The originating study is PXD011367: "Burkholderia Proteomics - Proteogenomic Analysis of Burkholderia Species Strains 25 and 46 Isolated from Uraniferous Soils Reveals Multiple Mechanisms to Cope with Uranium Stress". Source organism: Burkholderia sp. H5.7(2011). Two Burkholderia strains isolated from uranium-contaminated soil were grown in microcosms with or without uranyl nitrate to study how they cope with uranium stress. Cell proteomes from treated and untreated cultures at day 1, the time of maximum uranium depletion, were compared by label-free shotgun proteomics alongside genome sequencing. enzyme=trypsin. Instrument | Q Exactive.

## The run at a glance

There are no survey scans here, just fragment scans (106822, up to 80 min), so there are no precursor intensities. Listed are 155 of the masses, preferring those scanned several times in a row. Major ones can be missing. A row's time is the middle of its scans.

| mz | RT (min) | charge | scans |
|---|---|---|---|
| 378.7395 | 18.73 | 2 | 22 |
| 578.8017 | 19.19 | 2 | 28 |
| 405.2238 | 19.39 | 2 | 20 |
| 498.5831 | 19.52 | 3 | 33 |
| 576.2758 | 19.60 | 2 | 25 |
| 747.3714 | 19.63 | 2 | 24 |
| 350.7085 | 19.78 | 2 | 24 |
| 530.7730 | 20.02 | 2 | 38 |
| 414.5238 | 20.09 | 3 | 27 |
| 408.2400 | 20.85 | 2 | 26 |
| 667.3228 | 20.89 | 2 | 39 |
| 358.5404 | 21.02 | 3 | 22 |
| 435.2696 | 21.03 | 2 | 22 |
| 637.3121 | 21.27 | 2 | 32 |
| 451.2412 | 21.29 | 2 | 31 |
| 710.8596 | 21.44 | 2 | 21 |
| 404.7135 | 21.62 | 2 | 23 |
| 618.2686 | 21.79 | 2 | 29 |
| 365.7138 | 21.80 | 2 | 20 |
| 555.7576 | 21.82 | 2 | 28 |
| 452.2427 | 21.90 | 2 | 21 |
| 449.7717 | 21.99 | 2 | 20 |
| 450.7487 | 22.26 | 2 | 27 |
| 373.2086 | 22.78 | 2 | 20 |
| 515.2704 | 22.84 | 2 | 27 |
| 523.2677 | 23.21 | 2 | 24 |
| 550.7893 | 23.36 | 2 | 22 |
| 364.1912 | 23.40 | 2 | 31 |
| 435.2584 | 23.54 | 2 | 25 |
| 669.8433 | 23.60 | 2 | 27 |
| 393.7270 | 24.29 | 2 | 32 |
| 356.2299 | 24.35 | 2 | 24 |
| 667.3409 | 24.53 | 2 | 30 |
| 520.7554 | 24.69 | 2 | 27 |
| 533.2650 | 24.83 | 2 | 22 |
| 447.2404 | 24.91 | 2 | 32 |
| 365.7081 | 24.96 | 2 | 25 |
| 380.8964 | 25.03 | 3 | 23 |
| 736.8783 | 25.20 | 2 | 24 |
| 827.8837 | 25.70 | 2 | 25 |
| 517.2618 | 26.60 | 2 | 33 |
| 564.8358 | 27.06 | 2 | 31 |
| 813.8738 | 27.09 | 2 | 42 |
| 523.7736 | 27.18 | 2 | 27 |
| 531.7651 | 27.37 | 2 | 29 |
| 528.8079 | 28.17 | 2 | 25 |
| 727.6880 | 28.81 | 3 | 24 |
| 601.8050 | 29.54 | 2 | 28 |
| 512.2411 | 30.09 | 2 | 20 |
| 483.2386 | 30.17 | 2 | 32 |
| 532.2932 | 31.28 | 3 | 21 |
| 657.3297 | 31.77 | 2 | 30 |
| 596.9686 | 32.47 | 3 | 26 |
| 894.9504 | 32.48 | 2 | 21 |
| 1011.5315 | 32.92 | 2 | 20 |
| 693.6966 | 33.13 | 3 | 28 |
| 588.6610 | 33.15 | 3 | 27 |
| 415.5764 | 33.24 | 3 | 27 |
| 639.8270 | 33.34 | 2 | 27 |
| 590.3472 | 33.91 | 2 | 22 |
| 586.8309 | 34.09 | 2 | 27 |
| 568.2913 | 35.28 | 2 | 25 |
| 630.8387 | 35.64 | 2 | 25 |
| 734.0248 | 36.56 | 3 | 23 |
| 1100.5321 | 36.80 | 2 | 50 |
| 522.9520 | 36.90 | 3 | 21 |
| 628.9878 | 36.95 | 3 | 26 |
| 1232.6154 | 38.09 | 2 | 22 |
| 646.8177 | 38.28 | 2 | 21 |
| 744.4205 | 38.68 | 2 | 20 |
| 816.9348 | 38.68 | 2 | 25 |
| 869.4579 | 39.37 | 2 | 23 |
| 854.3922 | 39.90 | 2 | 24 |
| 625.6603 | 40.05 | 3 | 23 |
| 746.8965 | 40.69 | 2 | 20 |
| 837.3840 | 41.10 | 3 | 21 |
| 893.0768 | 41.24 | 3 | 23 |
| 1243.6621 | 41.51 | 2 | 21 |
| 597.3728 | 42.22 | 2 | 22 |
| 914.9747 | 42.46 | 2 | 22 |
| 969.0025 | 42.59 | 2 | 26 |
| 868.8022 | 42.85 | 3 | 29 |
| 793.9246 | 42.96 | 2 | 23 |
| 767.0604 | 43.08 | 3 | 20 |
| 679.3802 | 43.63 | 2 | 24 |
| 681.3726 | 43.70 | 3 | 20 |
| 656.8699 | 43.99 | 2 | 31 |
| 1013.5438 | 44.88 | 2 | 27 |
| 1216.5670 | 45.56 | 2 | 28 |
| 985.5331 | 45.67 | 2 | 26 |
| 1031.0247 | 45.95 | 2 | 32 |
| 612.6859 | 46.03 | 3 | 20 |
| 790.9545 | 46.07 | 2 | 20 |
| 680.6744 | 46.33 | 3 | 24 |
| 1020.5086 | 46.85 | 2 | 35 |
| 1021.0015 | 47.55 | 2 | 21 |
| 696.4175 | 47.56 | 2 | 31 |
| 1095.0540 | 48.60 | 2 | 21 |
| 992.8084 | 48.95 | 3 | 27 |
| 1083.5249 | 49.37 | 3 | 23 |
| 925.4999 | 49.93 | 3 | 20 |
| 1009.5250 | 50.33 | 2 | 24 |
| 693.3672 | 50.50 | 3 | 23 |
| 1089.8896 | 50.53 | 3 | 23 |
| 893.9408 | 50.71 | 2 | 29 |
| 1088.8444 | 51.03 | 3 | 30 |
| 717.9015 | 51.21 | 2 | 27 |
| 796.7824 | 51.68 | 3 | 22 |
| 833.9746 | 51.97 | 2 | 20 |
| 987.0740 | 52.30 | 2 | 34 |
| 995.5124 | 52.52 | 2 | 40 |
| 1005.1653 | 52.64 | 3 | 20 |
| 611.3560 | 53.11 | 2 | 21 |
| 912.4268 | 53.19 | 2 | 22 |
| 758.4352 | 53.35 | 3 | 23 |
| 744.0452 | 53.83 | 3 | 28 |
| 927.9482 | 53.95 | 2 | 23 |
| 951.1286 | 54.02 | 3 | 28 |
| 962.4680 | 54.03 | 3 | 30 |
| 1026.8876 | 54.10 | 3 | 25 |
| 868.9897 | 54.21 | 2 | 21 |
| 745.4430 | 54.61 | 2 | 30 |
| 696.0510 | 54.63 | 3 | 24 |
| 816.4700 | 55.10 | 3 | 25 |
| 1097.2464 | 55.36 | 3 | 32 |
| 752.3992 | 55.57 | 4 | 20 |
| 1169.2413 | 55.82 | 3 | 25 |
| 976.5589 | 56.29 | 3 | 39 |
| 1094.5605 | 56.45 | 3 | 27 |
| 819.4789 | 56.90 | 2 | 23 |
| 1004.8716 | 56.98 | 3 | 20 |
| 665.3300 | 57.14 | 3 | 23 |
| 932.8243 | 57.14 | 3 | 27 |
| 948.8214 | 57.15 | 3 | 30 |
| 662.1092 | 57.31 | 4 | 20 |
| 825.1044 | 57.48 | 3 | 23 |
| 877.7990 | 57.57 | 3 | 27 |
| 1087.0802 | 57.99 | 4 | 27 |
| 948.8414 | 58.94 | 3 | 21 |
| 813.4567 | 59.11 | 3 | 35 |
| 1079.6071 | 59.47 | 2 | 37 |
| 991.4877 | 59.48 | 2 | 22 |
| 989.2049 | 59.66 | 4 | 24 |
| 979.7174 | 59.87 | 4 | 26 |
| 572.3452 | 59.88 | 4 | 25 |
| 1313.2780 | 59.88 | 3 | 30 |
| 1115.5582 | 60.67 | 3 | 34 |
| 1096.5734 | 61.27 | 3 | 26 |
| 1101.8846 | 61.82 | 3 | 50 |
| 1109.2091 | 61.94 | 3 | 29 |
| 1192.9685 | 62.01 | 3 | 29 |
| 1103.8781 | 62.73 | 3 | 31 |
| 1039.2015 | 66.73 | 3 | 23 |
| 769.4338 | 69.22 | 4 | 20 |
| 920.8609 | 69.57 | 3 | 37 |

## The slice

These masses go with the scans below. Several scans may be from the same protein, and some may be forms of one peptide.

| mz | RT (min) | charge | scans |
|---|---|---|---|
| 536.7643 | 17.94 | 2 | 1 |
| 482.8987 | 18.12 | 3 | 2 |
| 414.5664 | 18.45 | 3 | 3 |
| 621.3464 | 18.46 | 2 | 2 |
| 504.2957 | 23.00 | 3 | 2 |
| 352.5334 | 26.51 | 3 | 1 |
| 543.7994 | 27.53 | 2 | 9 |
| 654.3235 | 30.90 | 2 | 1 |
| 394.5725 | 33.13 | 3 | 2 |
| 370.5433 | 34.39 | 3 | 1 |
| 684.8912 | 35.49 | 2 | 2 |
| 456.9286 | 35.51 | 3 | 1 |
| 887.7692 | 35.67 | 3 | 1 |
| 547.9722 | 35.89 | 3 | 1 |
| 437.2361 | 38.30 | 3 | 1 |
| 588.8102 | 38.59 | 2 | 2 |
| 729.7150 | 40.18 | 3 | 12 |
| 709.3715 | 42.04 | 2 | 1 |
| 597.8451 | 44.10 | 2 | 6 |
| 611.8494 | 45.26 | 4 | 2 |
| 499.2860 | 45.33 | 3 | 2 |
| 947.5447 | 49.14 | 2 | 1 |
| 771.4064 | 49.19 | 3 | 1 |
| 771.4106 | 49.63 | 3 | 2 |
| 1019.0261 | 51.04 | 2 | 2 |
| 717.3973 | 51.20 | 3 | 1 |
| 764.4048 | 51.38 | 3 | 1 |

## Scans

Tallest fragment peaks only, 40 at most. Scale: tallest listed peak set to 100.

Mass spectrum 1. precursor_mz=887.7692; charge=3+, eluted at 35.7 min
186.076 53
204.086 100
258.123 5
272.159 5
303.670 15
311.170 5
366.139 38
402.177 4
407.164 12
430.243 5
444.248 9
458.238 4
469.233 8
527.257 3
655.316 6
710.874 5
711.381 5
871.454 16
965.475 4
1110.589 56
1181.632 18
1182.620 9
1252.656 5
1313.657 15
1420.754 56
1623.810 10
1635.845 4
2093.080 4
Ranked matches: no peptide assigned

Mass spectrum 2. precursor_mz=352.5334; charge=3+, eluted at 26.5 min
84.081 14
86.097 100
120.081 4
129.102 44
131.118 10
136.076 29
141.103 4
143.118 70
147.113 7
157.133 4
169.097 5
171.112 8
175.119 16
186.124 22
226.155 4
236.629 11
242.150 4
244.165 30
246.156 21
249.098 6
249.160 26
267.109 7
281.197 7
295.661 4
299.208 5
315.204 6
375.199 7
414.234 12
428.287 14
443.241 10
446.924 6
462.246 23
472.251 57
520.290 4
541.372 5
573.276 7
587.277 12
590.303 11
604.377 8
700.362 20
Ranked matches:
* GLGKLDPEAR (0.99)
Protein: Phenylalanine--tRNA ligase alpha subunit (pheS, A0A2S8IWM5, Burkholderia cepacia)
What each peak is: {"immonium L/I": 86.097, "a(2)": 143.118, "y(4)": 472.251, "internal GK": 186.124, "y(2)": 246.156, "y(6)": 700.362, "y(1)": 175.119, "immonium K-NH3": 84.081, "y(5)": 587.277, "internal GKLD": 414.234, "y(4)(2+)": 236.629, "y(8)(2+)": 443.241, "b(2)": 171.112, "y(3)": 375.199, "internal LGK": 299.208, "b(5)-H2O(2+)": 226.155}

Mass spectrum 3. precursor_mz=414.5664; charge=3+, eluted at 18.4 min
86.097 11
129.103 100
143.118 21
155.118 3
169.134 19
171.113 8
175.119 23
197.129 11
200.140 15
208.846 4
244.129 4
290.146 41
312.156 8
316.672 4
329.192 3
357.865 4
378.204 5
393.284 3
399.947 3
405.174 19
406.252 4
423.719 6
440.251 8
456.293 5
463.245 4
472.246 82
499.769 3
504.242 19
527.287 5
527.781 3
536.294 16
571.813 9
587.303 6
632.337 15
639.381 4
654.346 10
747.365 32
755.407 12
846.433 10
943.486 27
Ranked matches:
* VAKPVDKVDDR (0.99)
Protein: Peptide deformylase (def_2, A0A081V8A9, Burkholderia cepacia)
What each peak is: {"y(8)(2+)": 472.246, "y(2)": 290.146, "y(6)": 747.365, "y(8)": 943.486, "y(1)": 175.119, "a(2)": 143.118, "internal PV-CO": 169.134, "y(4)": 504.242, "y(3)": 405.174, "y(9)(2+)": 536.294, "internal AK": 200.140, "y(5)": 632.337, "internal PV": 197.129, "internal PVDKVD": 654.346, "y(7)": 846.433, "y(10)(2+)": 571.813, "b(2)": 171.113, "internal KPVD": 440.251, "internal PVD": 312.156, "y(7)(2+)": 423.719, "y(9)-H2O(2+)": 527.287, "y(8)-H2O(2+)": 463.245, "y(5)(2+)": 316.672, "y(9)(3+)": 357.865, "internal DK": 244.129, "y(9)-NH3(2+)": 527.781}

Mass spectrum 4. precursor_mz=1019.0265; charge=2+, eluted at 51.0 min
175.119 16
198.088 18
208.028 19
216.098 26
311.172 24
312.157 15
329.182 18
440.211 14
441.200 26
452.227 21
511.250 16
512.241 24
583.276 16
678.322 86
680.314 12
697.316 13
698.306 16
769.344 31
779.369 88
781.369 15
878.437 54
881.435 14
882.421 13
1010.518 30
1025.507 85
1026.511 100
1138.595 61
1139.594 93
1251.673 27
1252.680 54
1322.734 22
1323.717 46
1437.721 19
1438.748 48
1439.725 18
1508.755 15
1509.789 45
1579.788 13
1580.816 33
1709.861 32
Ranked matches:
* QSIEAADALLFVTPEYNR (0.99)
Protein: NADPH-dependent FMN reductase (VL15_31515, A0A0J5WIF4, Burkholderia cepacia)
What each peak is: {"y(8) iso1": 1026.511, "y(6)": 779.369, "y(5)": 678.322, "y(8)": 1025.507, "y(9)": 1138.595, "y(7)": 878.437, "b(14)-H2O": 1438.748, "b(8)-NH3": 769.344, "y(10)": 1251.673, "b(2)": 216.098, "b(4)-NH3": 441.200, "b(5)-NH3": 512.241, "b(3)-H2O": 311.172, "y(3)": 452.227, "b(3)": 329.182, "b(2)-H2O": 198.088, "b(6)-NH3": 583.276, "b(7)-NH3": 698.306, "y(1)": 175.119, "b(5)-H2O": 511.250, "b(3)-NH3": 312.157, "b(9)-H2O": 881.435, "b(4)-H2O": 440.211, "b(7)-H2O": 697.316, "b(9)-NH3": 882.421}

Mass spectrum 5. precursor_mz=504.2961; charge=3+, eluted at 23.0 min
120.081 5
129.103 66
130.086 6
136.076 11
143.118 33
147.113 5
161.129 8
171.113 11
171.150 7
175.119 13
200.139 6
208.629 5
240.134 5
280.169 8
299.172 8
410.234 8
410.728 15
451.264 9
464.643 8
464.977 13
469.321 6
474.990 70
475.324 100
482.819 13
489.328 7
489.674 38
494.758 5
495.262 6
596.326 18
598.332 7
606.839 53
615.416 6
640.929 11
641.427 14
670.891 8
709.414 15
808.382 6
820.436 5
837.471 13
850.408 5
Against scan 3, the neutral mass is about 269.19 Da heavier. Shared peaks include scan 3's b(2) and y(1). Shifted by that mass, divided by the ion's charge: scan 3's y(5)(2+) to 451.264 (y(7)(2+) here), y(8)(2+) to 606.839 (y(10)(2+) here), y(9)(2+) to 670.891 (y(11)(2+) here).
Ranked matches:
* VAKPVDKVDDRIR (0.90)
Protein: Peptide deformylase (def_2, A0A081V8A9, Burkholderia cepacia)
What each peak is: {"y(10)(2+)": 606.839, "a(2)": 143.118, "y(1)": 175.119, "b(2)": 171.113, "y(7)(2+)": 451.264, "y(4)(2+)": 280.169, "y(11)(2+)": 670.891, "y(10)-NH3(2+)": 598.332}

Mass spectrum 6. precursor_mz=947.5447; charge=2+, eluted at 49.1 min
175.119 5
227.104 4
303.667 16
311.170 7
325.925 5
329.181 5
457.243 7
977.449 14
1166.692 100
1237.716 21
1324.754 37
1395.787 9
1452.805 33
Ranked matches:
* IGVTAGASAPEVLAQAVIAR (0.90)
Protein: 4-hydroxy-3-methylbut-2-enyl diphosphate reductase (ispH, A0AA88Z833, Burkholderia cepacia)
What each peak is: {"y(11)": 1166.692, "y(13)": 1324.754, "y(15)": 1452.805, "y(12)": 1237.716, "y(14)": 1395.787, "y(1)": 175.119, "internal GVTA": 329.181, "internal PE": 227.104}

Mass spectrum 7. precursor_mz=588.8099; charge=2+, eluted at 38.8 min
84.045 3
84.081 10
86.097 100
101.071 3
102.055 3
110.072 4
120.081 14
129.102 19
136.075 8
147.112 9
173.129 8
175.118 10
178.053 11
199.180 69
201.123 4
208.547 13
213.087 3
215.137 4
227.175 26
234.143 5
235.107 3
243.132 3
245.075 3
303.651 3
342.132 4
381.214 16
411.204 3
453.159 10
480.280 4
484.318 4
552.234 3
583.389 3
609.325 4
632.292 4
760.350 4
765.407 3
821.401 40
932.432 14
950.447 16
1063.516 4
Ranked matches:
* IIEPDEVFSK (0.99)
Protein: Methanethiol oxidase (WJ96_14035, A0AAW3MR81, Burkholderia ubonensis)
What each peak is: {"immonium L/I": 86.097, "a(2)": 199.180, "y(7)": 821.401, "b(2)": 227.175, "y(1)-H2O": 129.102, "y(8)": 950.447, "y(3)": 381.214, "immonium F": 120.081, "y(8)-H2O": 932.432, "immonium K-NH3": 84.081, "y(1)": 147.112, "y(2)": 234.143, "y(9)": 1063.516, "internal IE-CO": 215.137, "y(4)": 480.280, "y(5)": 609.325, "y(7)(2+)": 411.204, "immonium E-H2O": 84.045, "internal FS": 235.107, "internal DE": 245.075, "immonium E": 102.055, "internal IE": 243.132, "internal PD": 213.087}

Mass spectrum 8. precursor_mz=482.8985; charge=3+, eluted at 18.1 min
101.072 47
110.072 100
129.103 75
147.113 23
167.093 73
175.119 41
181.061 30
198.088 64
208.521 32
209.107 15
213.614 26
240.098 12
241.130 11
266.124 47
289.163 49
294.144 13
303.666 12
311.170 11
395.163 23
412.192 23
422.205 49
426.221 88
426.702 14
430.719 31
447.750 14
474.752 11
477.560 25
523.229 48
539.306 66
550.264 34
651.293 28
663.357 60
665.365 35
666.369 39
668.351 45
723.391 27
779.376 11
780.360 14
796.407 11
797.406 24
Ranked matches:
* H[Carbamidomethyl]AEQQQELHNR (0.50)
* [Carbamidomethyl]-HAEQQQELHNR (0.20)
* HAE[Carbamidomethyl]QQQELHNR (0.05)
The doubt is over which residue is modified.
Protein: DUF465 domain-containing protein (BGV66_23355, A0A106VAQ9, Burkholderia ubonensis), if the peptide is right
What each peak is (first sequence): {"immonium H": 110.072, "y(3)": 426.221, "a(1)": 167.093, "y(4)": 539.306, "b(3)(2+)": 198.088, "y(2)": 289.163, "b(4)": 523.229, "immonium Q": 101.072, "b(2)": 266.124, "y(5)": 668.351, "y(1)": 175.119, "b(5)": 651.293, "y(3)(2+)": 213.614, "b(3)": 395.163, "y(6)-NH3": 779.376, "y(6)": 796.407}

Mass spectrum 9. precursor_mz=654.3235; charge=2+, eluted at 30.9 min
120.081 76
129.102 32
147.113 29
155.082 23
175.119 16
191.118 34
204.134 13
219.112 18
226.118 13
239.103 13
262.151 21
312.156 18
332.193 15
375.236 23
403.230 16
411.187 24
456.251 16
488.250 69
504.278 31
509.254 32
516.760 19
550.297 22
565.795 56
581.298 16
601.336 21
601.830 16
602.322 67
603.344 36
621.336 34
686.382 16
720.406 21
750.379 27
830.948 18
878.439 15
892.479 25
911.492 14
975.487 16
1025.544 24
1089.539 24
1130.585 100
Ranked matches:
* FAGGPQM[Oxidation]VEISR (0.99)
Protein: Methanethiol oxidase (WJ96_14035, A0AAW3MR81, Burkholderia ubonensis)
What each peak is: {"immonium F": 120.081, "y(8)(2+)": 488.250, "y(5)": 603.344, "a(2)": 191.118, "y(4)": 504.278, "y(6)": 750.379, "y(10)": 1089.539, "y(3)": 375.236, "y(2)": 262.151, "y(9)(2+)": 516.760, "b(2)": 219.112, "y(1)": 175.119, "y(8)": 975.487, "y(8)-CH4SO(2+)": 456.251, "y(6)-CH4SO": 686.382, "y(7)": 878.439, "y(8)-CH4SO": 911.492}

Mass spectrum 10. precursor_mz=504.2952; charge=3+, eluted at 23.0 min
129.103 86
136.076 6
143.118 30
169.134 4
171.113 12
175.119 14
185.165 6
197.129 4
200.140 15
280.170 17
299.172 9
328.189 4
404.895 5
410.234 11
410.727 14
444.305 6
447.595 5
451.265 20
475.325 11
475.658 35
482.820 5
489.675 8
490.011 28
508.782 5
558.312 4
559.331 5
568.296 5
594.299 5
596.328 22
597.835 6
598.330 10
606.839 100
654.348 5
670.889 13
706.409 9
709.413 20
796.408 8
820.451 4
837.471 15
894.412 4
Same precursor as scan 5 and at about the same time. Recurring here: scan 5's b(2), y(1), y(4)(2+), y(7)(2+), y(10)(2+) and y(11)(2+).
Ranked matches:
* VAKPVDKVDDRIR (0.99)
Protein: Peptide deformylase (def_2, A0A081V8A9, Burkholderia cepacia)
What each peak is: {"y(10)(2+)": 606.839, "a(2)": 143.118, "y(7)(2+)": 451.265, "y(4)(2+)": 280.170, "internal AK": 200.140, "y(1)": 175.119, "y(11)(2+)": 670.889, "b(2)": 171.113, "y(10)-NH3(2+)": 598.330, "y(12)(2+)": 706.409, "y(10)-H2O(2+)": 597.835, "y(3)": 444.305, "y(10)(3+)": 404.895, "y(4)": 559.331, "internal PVDKVD": 654.348, "y(8)(2+)": 508.782, "y(11)(3+)": 447.595, "internal PV-CO": 169.134, "y(9)(2+)": 558.312, "internal PV": 197.129}

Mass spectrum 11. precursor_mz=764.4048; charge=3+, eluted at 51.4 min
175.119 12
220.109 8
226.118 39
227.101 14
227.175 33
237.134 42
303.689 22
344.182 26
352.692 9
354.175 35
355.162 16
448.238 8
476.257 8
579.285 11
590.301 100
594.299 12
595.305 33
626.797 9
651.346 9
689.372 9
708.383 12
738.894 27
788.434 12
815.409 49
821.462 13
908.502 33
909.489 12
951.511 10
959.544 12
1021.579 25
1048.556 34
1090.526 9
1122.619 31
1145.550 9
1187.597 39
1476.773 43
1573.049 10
Ranked matches:
* VHPAANPQPEQTLSLLFDVSK (0.99)
Protein: Sugar ABC transporter ATP-binding protein (WK53_21240, A0AAW3NL35, Burkholderia ubonensis)
What each peak is: {"b(6)": 590.301, "b(8)": 815.409, "y(13)": 1476.773, "b(2)": 237.134, "internal PQ": 226.118, "internal PAAN": 354.175, "y(5)": 595.305, "y(8)": 908.502, "internal LL": 227.175, "y(10)": 1122.619, "y(13)(2+)": 738.894, "b(7)(2+)": 344.182, "y(9)": 1021.579, "internal PE": 227.101, "y(7)": 821.462, "y(6)": 708.383, "internal PAANPQ": 579.285, "b(12)-H2O(2+)": 626.797, "y(4)": 448.238, "b(5)": 476.257}

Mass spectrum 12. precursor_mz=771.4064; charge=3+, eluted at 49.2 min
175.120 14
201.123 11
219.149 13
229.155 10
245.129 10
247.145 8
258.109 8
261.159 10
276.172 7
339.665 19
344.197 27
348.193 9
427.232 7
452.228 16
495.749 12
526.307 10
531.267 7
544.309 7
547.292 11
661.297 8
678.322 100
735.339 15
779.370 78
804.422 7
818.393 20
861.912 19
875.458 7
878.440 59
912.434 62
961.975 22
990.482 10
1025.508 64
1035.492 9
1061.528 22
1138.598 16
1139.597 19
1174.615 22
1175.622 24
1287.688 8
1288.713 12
Relative to scan 4, the neutral mass is about 275.16 Da heavier. Recurring here: that scan's y(1), y(3), y(5), y(6), y(7), y(8) and y(9).
Ranked matches:
* FKQSIEAADALLFVTPEYNR (0.99)
Protein: NADPH-dependent FMN reductase (VL15_31515, A0A0J5WIF4, Burkholderia cepacia)
What each peak is: {"y(5)": 678.322, "y(6)": 779.370, "y(8)": 1025.508, "y(7)": 878.440, "internal KQS": 344.197, "b(11) iso1": 1175.622, "b(10)": 1061.528, "b(11)": 1174.615, "y(9) iso1": 1139.597, "y(5)(2+)": 339.665, "y(3)": 452.228, "y(9)": 1138.598, "y(1)": 175.120, "internal FV-CO": 219.149, "b(9)(2+)": 495.749, "internal SI": 201.123, "internal LF": 261.159, "b(9)": 990.482, "internal FVT": 348.193, "internal AAD": 258.109, "internal FV": 247.145, "b(12)": 1287.688, "y(5)-NH3": 661.297, "b(10)(2+)": 531.267, "b(7)": 804.422, "b(2)": 276.172, "b(8)": 875.458}

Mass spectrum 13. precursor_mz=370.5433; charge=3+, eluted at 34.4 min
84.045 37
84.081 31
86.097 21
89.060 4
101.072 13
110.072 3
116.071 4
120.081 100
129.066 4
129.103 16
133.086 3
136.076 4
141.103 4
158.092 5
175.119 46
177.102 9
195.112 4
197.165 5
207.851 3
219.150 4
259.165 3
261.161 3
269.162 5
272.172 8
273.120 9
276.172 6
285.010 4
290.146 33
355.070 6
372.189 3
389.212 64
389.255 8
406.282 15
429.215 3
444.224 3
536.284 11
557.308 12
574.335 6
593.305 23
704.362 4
Ranked matches:
* KFLQGFVDR (0.99)
Protein: NADPH-dependent FMN reductase (VL15_31515, A0A0J5WIF4, Burkholderia cepacia)
What each peak is: {"immonium F": 120.081, "y(3)": 389.212, "y(1)": 175.119, "immonium Q-NH3": 84.045, "y(2)": 290.146, "immonium K-NH3": 84.081, "y(5)": 593.305, "immonium L/I": 86.097, "immonium Q": 101.072, "b(5)-NH3": 557.308, "y(4)": 536.284, "y(2)-NH3": 273.120, "b(3)": 389.255, "b(5)": 574.335, "b(2)": 276.172, "y(1)-NH3": 158.092, "y(3)(2+)": 195.112, "y(3)-NH3": 372.189, "internal FL": 261.161}

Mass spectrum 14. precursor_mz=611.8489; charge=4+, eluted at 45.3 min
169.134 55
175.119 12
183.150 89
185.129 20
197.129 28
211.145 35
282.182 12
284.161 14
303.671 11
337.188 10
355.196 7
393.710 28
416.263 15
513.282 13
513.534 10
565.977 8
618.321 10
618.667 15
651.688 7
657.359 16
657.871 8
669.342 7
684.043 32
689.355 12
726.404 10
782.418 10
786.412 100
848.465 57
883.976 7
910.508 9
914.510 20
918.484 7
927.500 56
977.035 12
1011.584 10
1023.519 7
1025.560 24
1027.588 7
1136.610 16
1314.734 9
Ranked matches:
* ALPLPVSAPFHSSLLKPASDQLR (0.99)
Protein: Malonyl CoA-acyl carrier protein transacylase (fabD_1, A0AAE8NNS2, Burkholderia cepacia)
What each peak is: {"y(7)": 786.412, "internal LP-CO": 183.150, "y(15)(2+)": 848.465, "y(17)(2+)": 927.500, "internal PV-CO": 169.134, "internal LP": 211.145, "y(19)(3+)": 684.043, "y(7)(2+)": 393.710, "internal PV": 197.129, "y(19)(2+)": 1025.560, "b(2)": 185.129, "y(8)": 914.510, "y(17)(3+)": 618.667, "y(3)": 416.263, "internal PVS": 284.161, "y(4)-H2O": 513.282, "y(1)": 175.119, "y(18)(2+)": 977.035, "y(6)": 689.355, "b(3)": 282.182, "y(5)": 618.321, "y(13)(2+)": 726.404, "y(12)": 1314.734, "y(15)(3+)": 565.977, "y(12)(2+)": 657.871, "y(16)(2+)": 883.976, "y(9)": 1027.588, "internal PFHSSL": 669.342, "y(18)(3+)": 651.688, "internal PVSA": 355.196, "y(17)-H2O(2+)": 918.484}

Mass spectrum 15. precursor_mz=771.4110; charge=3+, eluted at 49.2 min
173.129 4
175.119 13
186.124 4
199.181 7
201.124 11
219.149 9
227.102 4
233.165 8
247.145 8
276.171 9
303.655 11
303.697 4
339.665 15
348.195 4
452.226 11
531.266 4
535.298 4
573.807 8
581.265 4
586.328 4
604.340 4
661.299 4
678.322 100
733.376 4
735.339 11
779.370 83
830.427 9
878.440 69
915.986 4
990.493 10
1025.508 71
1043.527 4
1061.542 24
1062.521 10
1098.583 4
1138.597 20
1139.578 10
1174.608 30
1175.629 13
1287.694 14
Same precursor as scan 12 and at about the same time. Shared peaks include scan 12's y(1), y(3), y(5), y(5)(2+), y(6), y(7), y(8) and y(9).
Ranked matches:
* FKQSIEAADALLFVTPEYNR (0.90)
Protein: NADPH-dependent FMN reductase (VL15_31515, A0A0J5WIF4, Burkholderia cepacia)
What each peak is: {"y(5)": 678.322, "y(6)": 779.370, "y(8)": 1025.508, "y(7)": 878.440, "b(11)": 1174.608, "b(10)": 1061.542, "y(9)": 1138.597, "y(5)(2+)": 339.665, "b(12)": 1287.694, "y(1)": 175.119, "internal SI": 201.124, "y(3)": 452.226, "b(9)": 990.493, "b(2)": 276.171, "internal FV-CO": 219.149, "internal FV": 247.145, "y(4)": 581.265, "internal SI-CO": 173.129, "b(6)": 733.376, "y(5)-NH3": 661.299, "b(10)(2+)": 531.266, "b(5)-H2O": 586.328, "b(10)-H2O": 1043.527, "internal FVT": 348.195, "b(5)": 604.340, "internal PE": 227.102}

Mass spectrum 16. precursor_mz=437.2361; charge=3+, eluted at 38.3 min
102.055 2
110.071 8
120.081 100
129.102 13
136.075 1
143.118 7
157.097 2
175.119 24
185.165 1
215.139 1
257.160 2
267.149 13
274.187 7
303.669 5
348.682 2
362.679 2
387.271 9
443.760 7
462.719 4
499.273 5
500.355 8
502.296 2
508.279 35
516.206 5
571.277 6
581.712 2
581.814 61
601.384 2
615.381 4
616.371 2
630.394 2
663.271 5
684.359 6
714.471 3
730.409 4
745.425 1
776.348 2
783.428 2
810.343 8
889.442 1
Ranked matches:
* FFERDDILVR (0.99)
Protein: Phenylalanine--tRNA ligase alpha subunit (pheS, A0A2S8IWM5, Burkholderia cepacia)
What each peak is: {"immonium F": 120.081, "y(9)(2+)": 581.814, "y(8)(2+)": 508.279, "y(1)": 175.119, "a(2)": 267.149, "y(3)": 387.271, "y(4)": 500.355, "b(6)": 810.343, "y(7)(2+)": 443.760, "y(2)": 274.187, "y(8)-H2O(2+)": 499.273, "internal ERDD": 516.206, "y(5)": 615.381, "y(6)": 730.409, "y(2)-NH3": 257.160, "immonium E": 102.055}

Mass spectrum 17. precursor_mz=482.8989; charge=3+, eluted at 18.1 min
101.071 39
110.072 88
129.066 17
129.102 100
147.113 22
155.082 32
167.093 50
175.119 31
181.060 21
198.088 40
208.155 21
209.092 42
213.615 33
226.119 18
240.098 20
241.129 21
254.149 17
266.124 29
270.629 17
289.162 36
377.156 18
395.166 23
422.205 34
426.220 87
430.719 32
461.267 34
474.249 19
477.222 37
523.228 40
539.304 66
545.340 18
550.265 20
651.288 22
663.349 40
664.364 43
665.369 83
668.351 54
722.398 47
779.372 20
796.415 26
Ranked matches:
* H[Carbamidomethyl]AEQQQELHNR (0.45)
* [Carbamidomethyl]-HAEQQQELHNR (0.25)
The doubt is over which residue is modified.
Protein: DUF465 domain-containing protein (BGV66_23355, A0A106VAQ9, Burkholderia ubonensis), if the peptide is right
What each peak is (first sequence): {"immonium H": 110.072, "y(3)": 426.220, "y(4)": 539.304, "y(5)": 668.351, "a(1)": 167.093, "b(3)(2+)": 198.088, "b(4)": 523.228, "immonium Q": 101.071, "parent-NH3(3+)": 477.222, "y(2)": 289.162, "y(3)(2+)": 213.615, "y(1)": 175.119, "b(2)": 266.124, "y(6)": 796.415, "b(3)": 395.166, "b(5)": 651.288, "y(6)-NH3": 779.372, "b(3)-H2O": 377.156}

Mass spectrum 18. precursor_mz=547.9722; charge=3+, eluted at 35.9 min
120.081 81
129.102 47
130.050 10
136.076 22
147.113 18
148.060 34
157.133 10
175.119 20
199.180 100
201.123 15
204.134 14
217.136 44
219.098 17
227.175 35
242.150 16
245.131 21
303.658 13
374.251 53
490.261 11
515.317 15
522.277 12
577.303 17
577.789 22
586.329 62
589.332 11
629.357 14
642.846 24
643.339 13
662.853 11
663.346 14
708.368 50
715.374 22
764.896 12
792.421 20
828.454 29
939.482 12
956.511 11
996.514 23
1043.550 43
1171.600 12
Ranked matches:
* IIMLQSQLEPDKRA (0.99)
Protein: DUF465 domain-containing protein (BGV66_23355, A0A106VAQ9, Burkholderia ubonensis)
What each peak is: {"a(2)": 199.180, "y(5)": 586.329, "y(3)": 374.251, "y(12)(2+)": 708.368, "internal IM-CO": 217.136, "y(9)": 1043.550, "b(2)": 227.175, "y(7)": 828.454, "y(11)(2+)": 642.846, "y(10)-NH3(2+)": 577.789, "y(6)": 715.374, "internal IM": 245.131, "y(10)-H2O(2+)": 577.303, "internal LQ": 242.150, "y(10)": 1171.600, "y(8)-NH3": 939.482, "y(9)(2+)": 522.277, "y(8)": 956.511}

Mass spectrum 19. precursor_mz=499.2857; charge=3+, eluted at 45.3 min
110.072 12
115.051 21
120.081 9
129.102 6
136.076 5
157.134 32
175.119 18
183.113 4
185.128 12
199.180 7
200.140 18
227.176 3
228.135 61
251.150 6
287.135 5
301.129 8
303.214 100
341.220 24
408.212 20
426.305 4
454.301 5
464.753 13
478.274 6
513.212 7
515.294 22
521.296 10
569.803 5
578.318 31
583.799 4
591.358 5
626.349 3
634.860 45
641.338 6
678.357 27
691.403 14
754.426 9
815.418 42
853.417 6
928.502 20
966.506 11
Ranked matches:
* [Carbamyl]-ALLNILHYPDKR (0.45)
* [Carbamyl]-ALLNIIHYPDKR (0.45)
I/L variants: identical fragment masses.
Protein: Peptide deformylase (def_2, A0A081V8A9, Burkholderia cepacia)
What each peak is (first sequence): {"y(2)": 303.214, "b(2)": 228.135, "y(10)(2+)": 634.860, "y(6)": 815.418, "y(9)(2+)": 578.318, "y(5)": 678.357, "b(3)": 341.220, "y(4)": 515.294, "b(1)": 115.051, "y(6)(2+)": 408.212, "y(7)": 928.502, "a(2)": 200.140, "y(1)": 175.119, "y(11)(2+)": 691.403, "y(7)(2+)": 464.753, "immonium H": 110.072, "y(8)(2+)": 521.296, "internal HY": 301.129, "internal LL-CO": 199.180, "internal HYPD": 513.212, "internal LH": 251.150, "immonium Y": 136.076, "y(9)-NH3(2+)": 569.803, "internal LLNI": 454.301, "internal LL": 227.176, "y(10)-NH3(2+)": 626.349}

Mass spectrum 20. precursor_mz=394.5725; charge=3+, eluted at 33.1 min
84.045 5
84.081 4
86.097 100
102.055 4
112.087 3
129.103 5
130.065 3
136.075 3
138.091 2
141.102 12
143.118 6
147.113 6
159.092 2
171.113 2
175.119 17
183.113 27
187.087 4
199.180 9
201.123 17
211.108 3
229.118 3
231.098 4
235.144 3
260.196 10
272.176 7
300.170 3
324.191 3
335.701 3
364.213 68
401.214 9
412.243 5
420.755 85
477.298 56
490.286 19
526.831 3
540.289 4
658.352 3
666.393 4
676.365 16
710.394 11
Ranked matches:
* EVILGLRPER (0.99)
Protein: Sugar ABC transporter ATP-binding protein (WK53_21240, A0AAW3NL35, Burkholderia ubonensis)
What each peak is: {"immonium L/I": 86.097, "y(7)(2+)": 420.755, "y(6)(2+)": 364.213, "y(8)(2+)": 477.298, "y(1)": 175.119, "a(2)": 201.123, "y(6)-NH3": 710.394, "y(3)": 401.214, "internal LG-CO": 143.118, "immonium E-H2O": 84.045, "y(7)-NH3(2+)": 412.243, "a(1)": 102.055, "y(4)-NH3": 540.289, "y(9)(2+)": 526.831, "b(2)": 229.118, "y(5)(2+)": 335.701, "immonium R-NH3": 112.087, "b(3)-H2O": 324.191, "b(2)-H2O": 211.108, "internal LG": 171.113}

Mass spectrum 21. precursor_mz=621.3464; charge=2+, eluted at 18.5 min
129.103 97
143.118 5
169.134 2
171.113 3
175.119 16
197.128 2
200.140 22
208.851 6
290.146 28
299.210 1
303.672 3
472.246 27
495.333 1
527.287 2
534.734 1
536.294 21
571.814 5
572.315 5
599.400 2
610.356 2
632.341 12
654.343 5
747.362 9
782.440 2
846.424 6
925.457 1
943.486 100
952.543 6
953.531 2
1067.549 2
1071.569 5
The same neutral mass as scan 3, in a different charge state and at about the same time. Shared peaks include that scan's y(2), y(5), y(6), y(7), y(8), y(8)(2+), y(9)(2+) and y(10)(2+).
Ranked matches:
* VAKPVDKVDDR (0.99)
Protein: Peptide deformylase (def_2, A0A081V8A9, Burkholderia cepacia)
What each peak is: {"y(8)": 943.486, "y(2)": 290.146, "y(8)(2+)": 472.246, "internal AK": 200.140, "y(9)(2+)": 536.294, "y(1)": 175.119, "y(5)": 632.341, "y(6)": 747.362, "b(9)": 952.543, "y(7)": 846.424, "y(9)": 1071.569, "y(10)(2+) iso1": 572.315, "internal PVDKVD": 654.343, "y(10)(2+)": 571.814, "a(2)": 143.118, "b(2)": 171.113, "internal PV-CO": 169.134, "y(9)-H2O(2+)": 527.287, "b(6)": 610.356, "internal PV": 197.128, "b(3)": 299.210, "b(5)": 495.333}

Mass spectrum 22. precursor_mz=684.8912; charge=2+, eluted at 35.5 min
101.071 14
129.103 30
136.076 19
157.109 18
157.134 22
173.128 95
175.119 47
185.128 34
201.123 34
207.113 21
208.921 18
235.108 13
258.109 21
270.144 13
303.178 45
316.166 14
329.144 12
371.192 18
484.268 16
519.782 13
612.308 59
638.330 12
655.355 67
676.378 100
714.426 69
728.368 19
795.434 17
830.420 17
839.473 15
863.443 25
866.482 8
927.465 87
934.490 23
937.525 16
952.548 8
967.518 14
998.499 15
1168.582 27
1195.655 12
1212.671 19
Ranked matches:
* RQALADALLNQR (0.99)
Protein: Phenylalanine--tRNA ligase alpha subunit (pheS, A0A2S8IWM5, Burkholderia cepacia)
What each peak is: {"parent-NH3(2+)": 676.378, "y(6)": 714.426, "b(6)": 655.355, "y(1)": 175.119, "y(2)": 303.178, "internal ADA": 258.109, "y(11)": 1212.671, "y(1)-H2O": 157.109, "internal ALAD": 371.192, "b(8)": 839.473, "immonium Q": 101.071, "b(6)-NH3": 638.330}

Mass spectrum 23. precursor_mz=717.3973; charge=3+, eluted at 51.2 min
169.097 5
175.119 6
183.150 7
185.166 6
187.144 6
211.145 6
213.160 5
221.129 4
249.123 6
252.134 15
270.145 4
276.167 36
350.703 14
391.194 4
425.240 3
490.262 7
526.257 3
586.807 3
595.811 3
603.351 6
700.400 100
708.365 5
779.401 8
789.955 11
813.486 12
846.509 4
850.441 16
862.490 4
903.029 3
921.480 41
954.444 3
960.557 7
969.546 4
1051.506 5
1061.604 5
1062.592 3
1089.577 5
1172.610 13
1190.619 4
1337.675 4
Ranked matches:
* DTLLQHAAAPATFLPLVDTR (0.99)
Protein: 6-phosphogluconolactonase (pgl, A0ABD6Q9E2, Burkholderia ubonensis)
What each peak is: {"y(6)": 700.400, "b(9)": 921.480, "y(2)": 276.167, "b(8)": 850.441, "internal PAT-H2O": 252.134, "y(6)(2+)": 350.703, "b(12)-H2O": 1172.610, "y(7)": 813.486, "b(7)": 779.401, "y(8)": 960.557, "y(4)": 490.262, "internal LP-CO": 183.150, "internal LP": 211.145, "y(5)": 603.351, "y(1)": 175.119, "internal LV-CO": 185.166, "internal TF": 249.123, "b(6)": 708.365, "internal AP": 169.097, "y(9)": 1061.604, "b(11)": 1089.577, "internal LV": 213.160, "b(12)": 1190.619, "internal PAT": 270.145, "internal TF-CO": 221.129, "b(13)": 1337.675, "y(3)": 391.194, "b(4)-H2O": 425.240, "b(12)(2+)": 595.811, "b(12)-H2O(2+)": 586.807}

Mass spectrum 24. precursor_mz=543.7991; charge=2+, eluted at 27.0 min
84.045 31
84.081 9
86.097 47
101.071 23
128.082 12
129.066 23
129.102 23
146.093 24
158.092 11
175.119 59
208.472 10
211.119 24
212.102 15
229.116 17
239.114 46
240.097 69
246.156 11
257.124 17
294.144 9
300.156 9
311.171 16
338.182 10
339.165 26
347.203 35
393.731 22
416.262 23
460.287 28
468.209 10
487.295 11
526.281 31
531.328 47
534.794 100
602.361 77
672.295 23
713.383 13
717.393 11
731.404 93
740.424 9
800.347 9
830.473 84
Ranked matches:
* QQVEAALTAR (0.99)
Protein: Phenylalanine--tRNA ligase alpha subunit (pheS, A0A2S8IWM5, Burkholderia cepacia)
What each peak is: {"parent-H2O(2+)": 534.794, "y(7)": 731.404, "y(8)": 830.473, "y(6)": 602.361, "b(2)-NH3": 240.097, "y(1)": 175.119, "y(5)": 531.328, "immonium L/I": 86.097, "b(2)-H2O": 239.114, "y(3)": 347.203, "immonium E-H2O": 84.045, "y(4)": 460.287, "b(3)-NH3": 339.165, "a(1)": 101.071, "internal VE": 229.116, "b(2)": 257.124, "y(1)-NH3": 158.092, "y(2)": 246.156, "b(3)-H2O": 338.182, "b(4)-NH3": 468.209, "internal VEA": 300.156}

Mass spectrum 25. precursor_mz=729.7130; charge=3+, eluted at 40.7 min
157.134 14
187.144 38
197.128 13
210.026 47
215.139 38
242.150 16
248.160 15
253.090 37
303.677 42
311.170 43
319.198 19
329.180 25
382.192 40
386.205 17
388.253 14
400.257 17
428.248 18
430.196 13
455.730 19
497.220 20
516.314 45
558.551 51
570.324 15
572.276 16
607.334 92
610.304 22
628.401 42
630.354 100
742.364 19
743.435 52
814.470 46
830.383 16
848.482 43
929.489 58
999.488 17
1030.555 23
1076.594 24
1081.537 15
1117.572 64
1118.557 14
Ranked matches: no reliable match

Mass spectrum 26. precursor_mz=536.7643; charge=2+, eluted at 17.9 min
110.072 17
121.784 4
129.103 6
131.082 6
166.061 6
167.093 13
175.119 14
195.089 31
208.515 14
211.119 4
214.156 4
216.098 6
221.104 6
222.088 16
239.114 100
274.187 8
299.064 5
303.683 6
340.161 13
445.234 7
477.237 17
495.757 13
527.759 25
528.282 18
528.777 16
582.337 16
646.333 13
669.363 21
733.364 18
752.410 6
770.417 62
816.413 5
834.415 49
Ranked matches:
* THTSPM[Oxidation]QVR (0.99)
Protein: Phenylalanine--tRNA ligase alpha subunit (pheS, A0A2S8IWM5, Burkholderia cepacia)
What each peak is: {"b(2)": 239.114, "y(7)-CH4SO": 770.417, "y(7)": 834.415, "parent-H2O(2+)": 527.759, "y(6)-CH4SO": 669.363, "y(6)": 733.364, "immonium H": 110.072, "y(8)-H2O(2+)": 477.237, "y(5)-CH4SO": 582.337, "y(1)": 175.119, "b(3)": 340.161, "y(5)": 646.333, "y(2)": 274.187, "b(2)-H2O": 221.104, "y(7)-H2O": 816.413, "a(2)": 211.119}

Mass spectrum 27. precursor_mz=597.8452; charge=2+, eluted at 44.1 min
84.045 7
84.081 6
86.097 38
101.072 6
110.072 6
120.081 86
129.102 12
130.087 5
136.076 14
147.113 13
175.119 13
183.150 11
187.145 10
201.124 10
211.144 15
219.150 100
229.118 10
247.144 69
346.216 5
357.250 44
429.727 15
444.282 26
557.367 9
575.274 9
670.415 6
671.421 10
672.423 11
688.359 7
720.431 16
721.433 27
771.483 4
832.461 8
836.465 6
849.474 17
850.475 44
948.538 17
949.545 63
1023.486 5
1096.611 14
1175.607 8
Ranked matches:
* VFVEYLSPLK (0.99)
Protein: Peptide deformylase (def_2, A0A081V8A9, Burkholderia cepacia)
What each peak is: {"a(2)": 219.150, "immonium F": 120.081, "b(2)": 247.144, "y(3)": 357.250, "immonium L/I": 86.097, "y(4)": 444.282, "y(7)": 849.474, "y(8)": 948.538, "y(6)": 720.431, "internal PL": 211.144, "immonium Y": 136.076, "y(1)": 147.113, "y(1)-H2O": 129.102, "internal PL-CO": 183.150, "internal VE": 229.118, "internal LS": 201.124, "y(5)": 557.367, "immonium E-H2O": 84.045, "immonium K-NH3": 84.081, "b(3)": 346.216, "y(1)-NH3": 130.087}

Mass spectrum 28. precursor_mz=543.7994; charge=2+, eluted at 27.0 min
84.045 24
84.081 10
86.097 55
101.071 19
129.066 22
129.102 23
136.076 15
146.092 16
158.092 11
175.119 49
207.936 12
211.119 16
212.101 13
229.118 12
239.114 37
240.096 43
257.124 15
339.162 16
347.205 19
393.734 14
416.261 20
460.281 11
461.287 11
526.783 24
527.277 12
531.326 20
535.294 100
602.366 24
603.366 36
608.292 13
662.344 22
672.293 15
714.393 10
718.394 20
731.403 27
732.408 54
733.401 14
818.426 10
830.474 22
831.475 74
The same precursor as scan 24 and at about the same time. Recurring here: that scan's b(2), y(1), y(3), y(4), y(5), y(6), y(7) and y(8).
Ranked matches:
* QQVEAALTAR (0.99)
Protein: Phenylalanine--tRNA ligase alpha subunit (pheS, A0A2S8IWM5, Burkholderia cepacia)
What each peak is: {"parent-NH3(2+)": 535.294, "immonium L/I": 86.097, "y(1)": 175.119, "b(2)-NH3": 240.096, "b(2)-H2O": 239.114, "y(7)": 731.403, "immonium E-H2O": 84.045, "y(6)": 602.366, "y(8)": 830.474, "y(5)": 531.326, "a(1)": 101.071, "y(3)": 347.205, "b(3)-NH3": 339.162, "b(2)": 257.124, "internal VE": 229.118, "y(4)": 460.281, "y(1)-NH3": 158.092}

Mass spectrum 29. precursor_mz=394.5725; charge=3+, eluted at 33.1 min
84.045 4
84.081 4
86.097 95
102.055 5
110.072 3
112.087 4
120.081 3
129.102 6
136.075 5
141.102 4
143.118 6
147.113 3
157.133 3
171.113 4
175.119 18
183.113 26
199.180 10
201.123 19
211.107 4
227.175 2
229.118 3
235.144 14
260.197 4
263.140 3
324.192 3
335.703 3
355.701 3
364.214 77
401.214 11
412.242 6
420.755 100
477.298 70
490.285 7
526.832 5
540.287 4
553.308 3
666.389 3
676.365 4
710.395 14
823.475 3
Same precursor as scan 20 and at about the same time. Recurring here: scan 20's b(2), y(1), y(3), y(5)(2+), y(6)(2+), y(7)(2+), y(8)(2+) and y(9)(2+).
Ranked matches:
* EVILGLRPER (0.99)
Protein: Sugar ABC transporter ATP-binding protein (WK53_21240, A0AAW3NL35, Burkholderia ubonensis)
What each peak is: {"y(7)(2+)": 420.755, "immonium L/I": 86.097, "y(6)(2+)": 364.214, "y(8)(2+)": 477.298, "a(2)": 201.123, "y(1)": 175.119, "y(6)-NH3": 710.395, "y(3)": 401.214, "internal IL-CO": 199.180, "internal LG-CO": 143.118, "y(7)-NH3(2+)": 412.242, "y(9)(2+)": 526.832, "a(1)": 102.055, "immonium E-H2O": 84.045, "b(2)-H2O": 211.107, "internal LG": 171.113, "immonium R-NH3": 112.087, "y(4)-NH3": 540.287, "b(2)": 229.118, "y(5)(2+)": 335.703, "y(7)-NH3": 823.475, "b(3)-H2O": 324.192, "y(6)-NH3(2+)": 355.701, "internal IL": 227.175}

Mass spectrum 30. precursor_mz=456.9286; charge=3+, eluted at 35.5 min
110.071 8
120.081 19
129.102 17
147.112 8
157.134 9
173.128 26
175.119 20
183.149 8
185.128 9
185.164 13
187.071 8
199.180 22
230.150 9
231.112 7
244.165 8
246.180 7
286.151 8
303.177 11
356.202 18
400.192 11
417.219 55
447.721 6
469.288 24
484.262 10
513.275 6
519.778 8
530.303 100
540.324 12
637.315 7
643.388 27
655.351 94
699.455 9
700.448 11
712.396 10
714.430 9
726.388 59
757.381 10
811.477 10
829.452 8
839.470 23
The same neutral mass as scan 22, in a different charge state and at about the same time. The peaks in common include that scan's b(6), b(8), y(1), y(2) and y(6).
Ranked matches:
* RQALADALLNQR (0.99)
Protein: Phenylalanine--tRNA ligase alpha subunit (pheS, A0A2S8IWM5, Burkholderia cepacia)
What each peak is: {"y(4)": 530.303, "b(6)": 655.351, "b(7)": 726.388, "y(3)": 417.219, "y(5)": 643.388, "b(4)": 469.288, "b(8)": 839.470, "y(1)": 175.119, "b(3)": 356.202, "b(5)": 540.324, "y(2)": 303.177, "y(3)-NH3": 400.192, "a(8)": 811.477, "y(6)": 714.430, "internal AL": 185.128, "internal AL-CO": 157.134, "y(2)-NH3": 286.151, "y(7)": 829.452, "internal AD": 187.071, "y(4)-NH3": 513.275}

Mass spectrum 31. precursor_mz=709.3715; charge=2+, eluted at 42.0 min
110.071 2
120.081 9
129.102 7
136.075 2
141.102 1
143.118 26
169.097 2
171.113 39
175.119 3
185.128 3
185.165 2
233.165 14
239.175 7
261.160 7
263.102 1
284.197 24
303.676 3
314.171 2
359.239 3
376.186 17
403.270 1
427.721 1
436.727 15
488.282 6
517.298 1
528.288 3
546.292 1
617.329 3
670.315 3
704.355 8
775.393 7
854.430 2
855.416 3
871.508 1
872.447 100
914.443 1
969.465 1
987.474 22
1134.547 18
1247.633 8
Ranked matches:
* AVLFDPASEERIA (0.99)
Protein: Sugar ABC transporter ATP-binding protein (WK53_21240, A0AAW3NL35, Burkholderia ubonensis)
What each peak is: {"y(8)": 872.447, "b(2)": 171.113, "a(2)": 143.118, "b(3)": 284.197, "y(9)": 987.474, "y(10)": 1134.547, "internal LFD": 376.186, "y(8)(2+)": 436.727, "internal LF-CO": 233.165, "immonium F": 120.081, "y(11)": 1247.633, "y(6)": 704.355, "internal LF": 261.160, "y(7)": 775.393, "y(4)": 488.282, "y(3)": 359.239, "internal PASEER": 670.315, "y(8)-NH3": 855.416, "y(5)": 617.329, "y(2)-H2O": 185.128, "internal PA": 169.097, "y(8)-H2O": 854.430, "y(8)-H2O(2+)": 427.721, "y(9)-H2O": 969.465, "internal FD": 263.102, "b(5)": 546.292, "internal PA-CO": 141.102}

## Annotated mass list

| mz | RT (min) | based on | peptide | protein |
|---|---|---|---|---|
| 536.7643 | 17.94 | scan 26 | THTSPM[Oxidation]QVR | pheS |
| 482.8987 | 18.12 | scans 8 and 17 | H[Carbamidomethyl]AEQQQELHNR (only a guess) | DUF465 domain-containing protein (A0A106VAQ9), if the peptide is right |
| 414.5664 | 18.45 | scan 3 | VAKPVDKVDDR | Peptide deformylase (A0A081V8A9) |
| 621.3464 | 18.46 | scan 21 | VAKPVDKVDDR | Peptide deformylase (A0A081V8A9) |
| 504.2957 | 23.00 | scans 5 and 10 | VAKPVDKVDDRIR | Peptide deformylase (A0A081V8A9) |
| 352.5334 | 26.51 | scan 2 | GLGKLDPEAR | pheS |
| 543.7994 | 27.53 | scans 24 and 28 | QQVEAALTAR | pheS |
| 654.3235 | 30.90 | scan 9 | FAGGPQM[Oxidation]VEISR | Methanethiol oxidase (A0AAW3MR81) |
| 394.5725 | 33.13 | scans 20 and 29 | EVILGLRPER | Sugar ABC transporter ATP-binding protein (A0AAW3NL35) |
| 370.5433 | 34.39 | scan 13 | KFLQGFVDR | NADPH-dependent FMN reductase (A0A0J5WIF4) |
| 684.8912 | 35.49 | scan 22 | RQALADALLNQR | pheS |
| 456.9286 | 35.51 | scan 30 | RQALADALLNQR | pheS |
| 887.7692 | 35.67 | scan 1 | unassigned | - |
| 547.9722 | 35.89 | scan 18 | IIMLQSQLEPDKRA | DUF465 domain-containing protein (A0A106VAQ9) |
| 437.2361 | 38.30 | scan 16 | FFERDDILVR | pheS |
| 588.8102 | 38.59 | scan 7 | IIEPDEVFSK | Methanethiol oxidase (A0AAW3MR81) |
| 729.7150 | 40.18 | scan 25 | unassigned | - |
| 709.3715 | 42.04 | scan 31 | AVLFDPASEERIA | Sugar ABC transporter ATP-binding protein (A0AAW3NL35) |
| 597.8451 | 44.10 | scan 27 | VFVEYLSPLK | Peptide deformylase (A0A081V8A9) |
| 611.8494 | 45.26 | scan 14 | ALPLPVSAPFHSSLLKPASDQLR | Malonyl CoA-acyl carrier protein transacylase (A0AAE8NNS2) |
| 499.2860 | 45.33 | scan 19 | [Carbamyl]-ALLNILHYPDKR (I or L uncertain) | Peptide deformylase (A0A081V8A9) |
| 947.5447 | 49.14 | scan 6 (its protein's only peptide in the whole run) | IGVTAGASAPEVLAQAVIAR | ispH (rests on one peptide) |
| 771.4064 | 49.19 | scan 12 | FKQSIEAADALLFVTPEYNR | NADPH-dependent FMN reductase (A0A0J5WIF4) |
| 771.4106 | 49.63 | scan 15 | FKQSIEAADALLFVTPEYNR | NADPH-dependent FMN reductase (A0A0J5WIF4) |
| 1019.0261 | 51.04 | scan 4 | QSIEAADALLFVTPEYNR | NADPH-dependent FMN reductase (A0A0J5WIF4) |
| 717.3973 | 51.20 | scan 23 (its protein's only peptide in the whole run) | DTLLQHAAAPATFLPLVDTR | pgl (rests on one peptide) |
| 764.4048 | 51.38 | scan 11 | VHPAANPQPEQTLSLLFDVSK | Sugar ABC transporter ATP-binding protein (A0AAW3NL35) |

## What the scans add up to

- Scans 2, 16, 22, 24, 26, 28 and 30: 5 peptides of Phenylalanine--tRNA ligase alpha subunit (pheS, A0A2S8IWM5, Burkholderia cepacia). These scans cover residues 46-55, 67-88, 176-184 and 242-251 of its 340 residues.
- Scans 3, 5, 10, 19, 21 and 27: 4 peptides of Peptide deformylase (def_2, A0A081V8A9, Burkholderia cepacia). These scans cover residues 2-13, 17-29 and 143-152 of its 167 residues.
- Scans 4, 12, 13 and 15: 3 peptides of NADPH-dependent FMN reductase (VL15_31515, A0A0J5WIF4, Burkholderia cepacia). These scans cover residues 61-80 and 165-173 of its 184 residues.
- Scans 7 and 9: 2 peptides of Methanethiol oxidase (WJ96_14035, A0AAW3MR81, Burkholderia ubonensis). These scans cover residues 121-130 and 380-391 of its 468 residues.
- Scans 11, 20, 29 and 31: 3 peptides of Sugar ABC transporter ATP-binding protein (WK53_21240, A0AAW3NL35, Burkholderia ubonensis). These scans cover residues 283-292 and 339-372 of its 372 residues.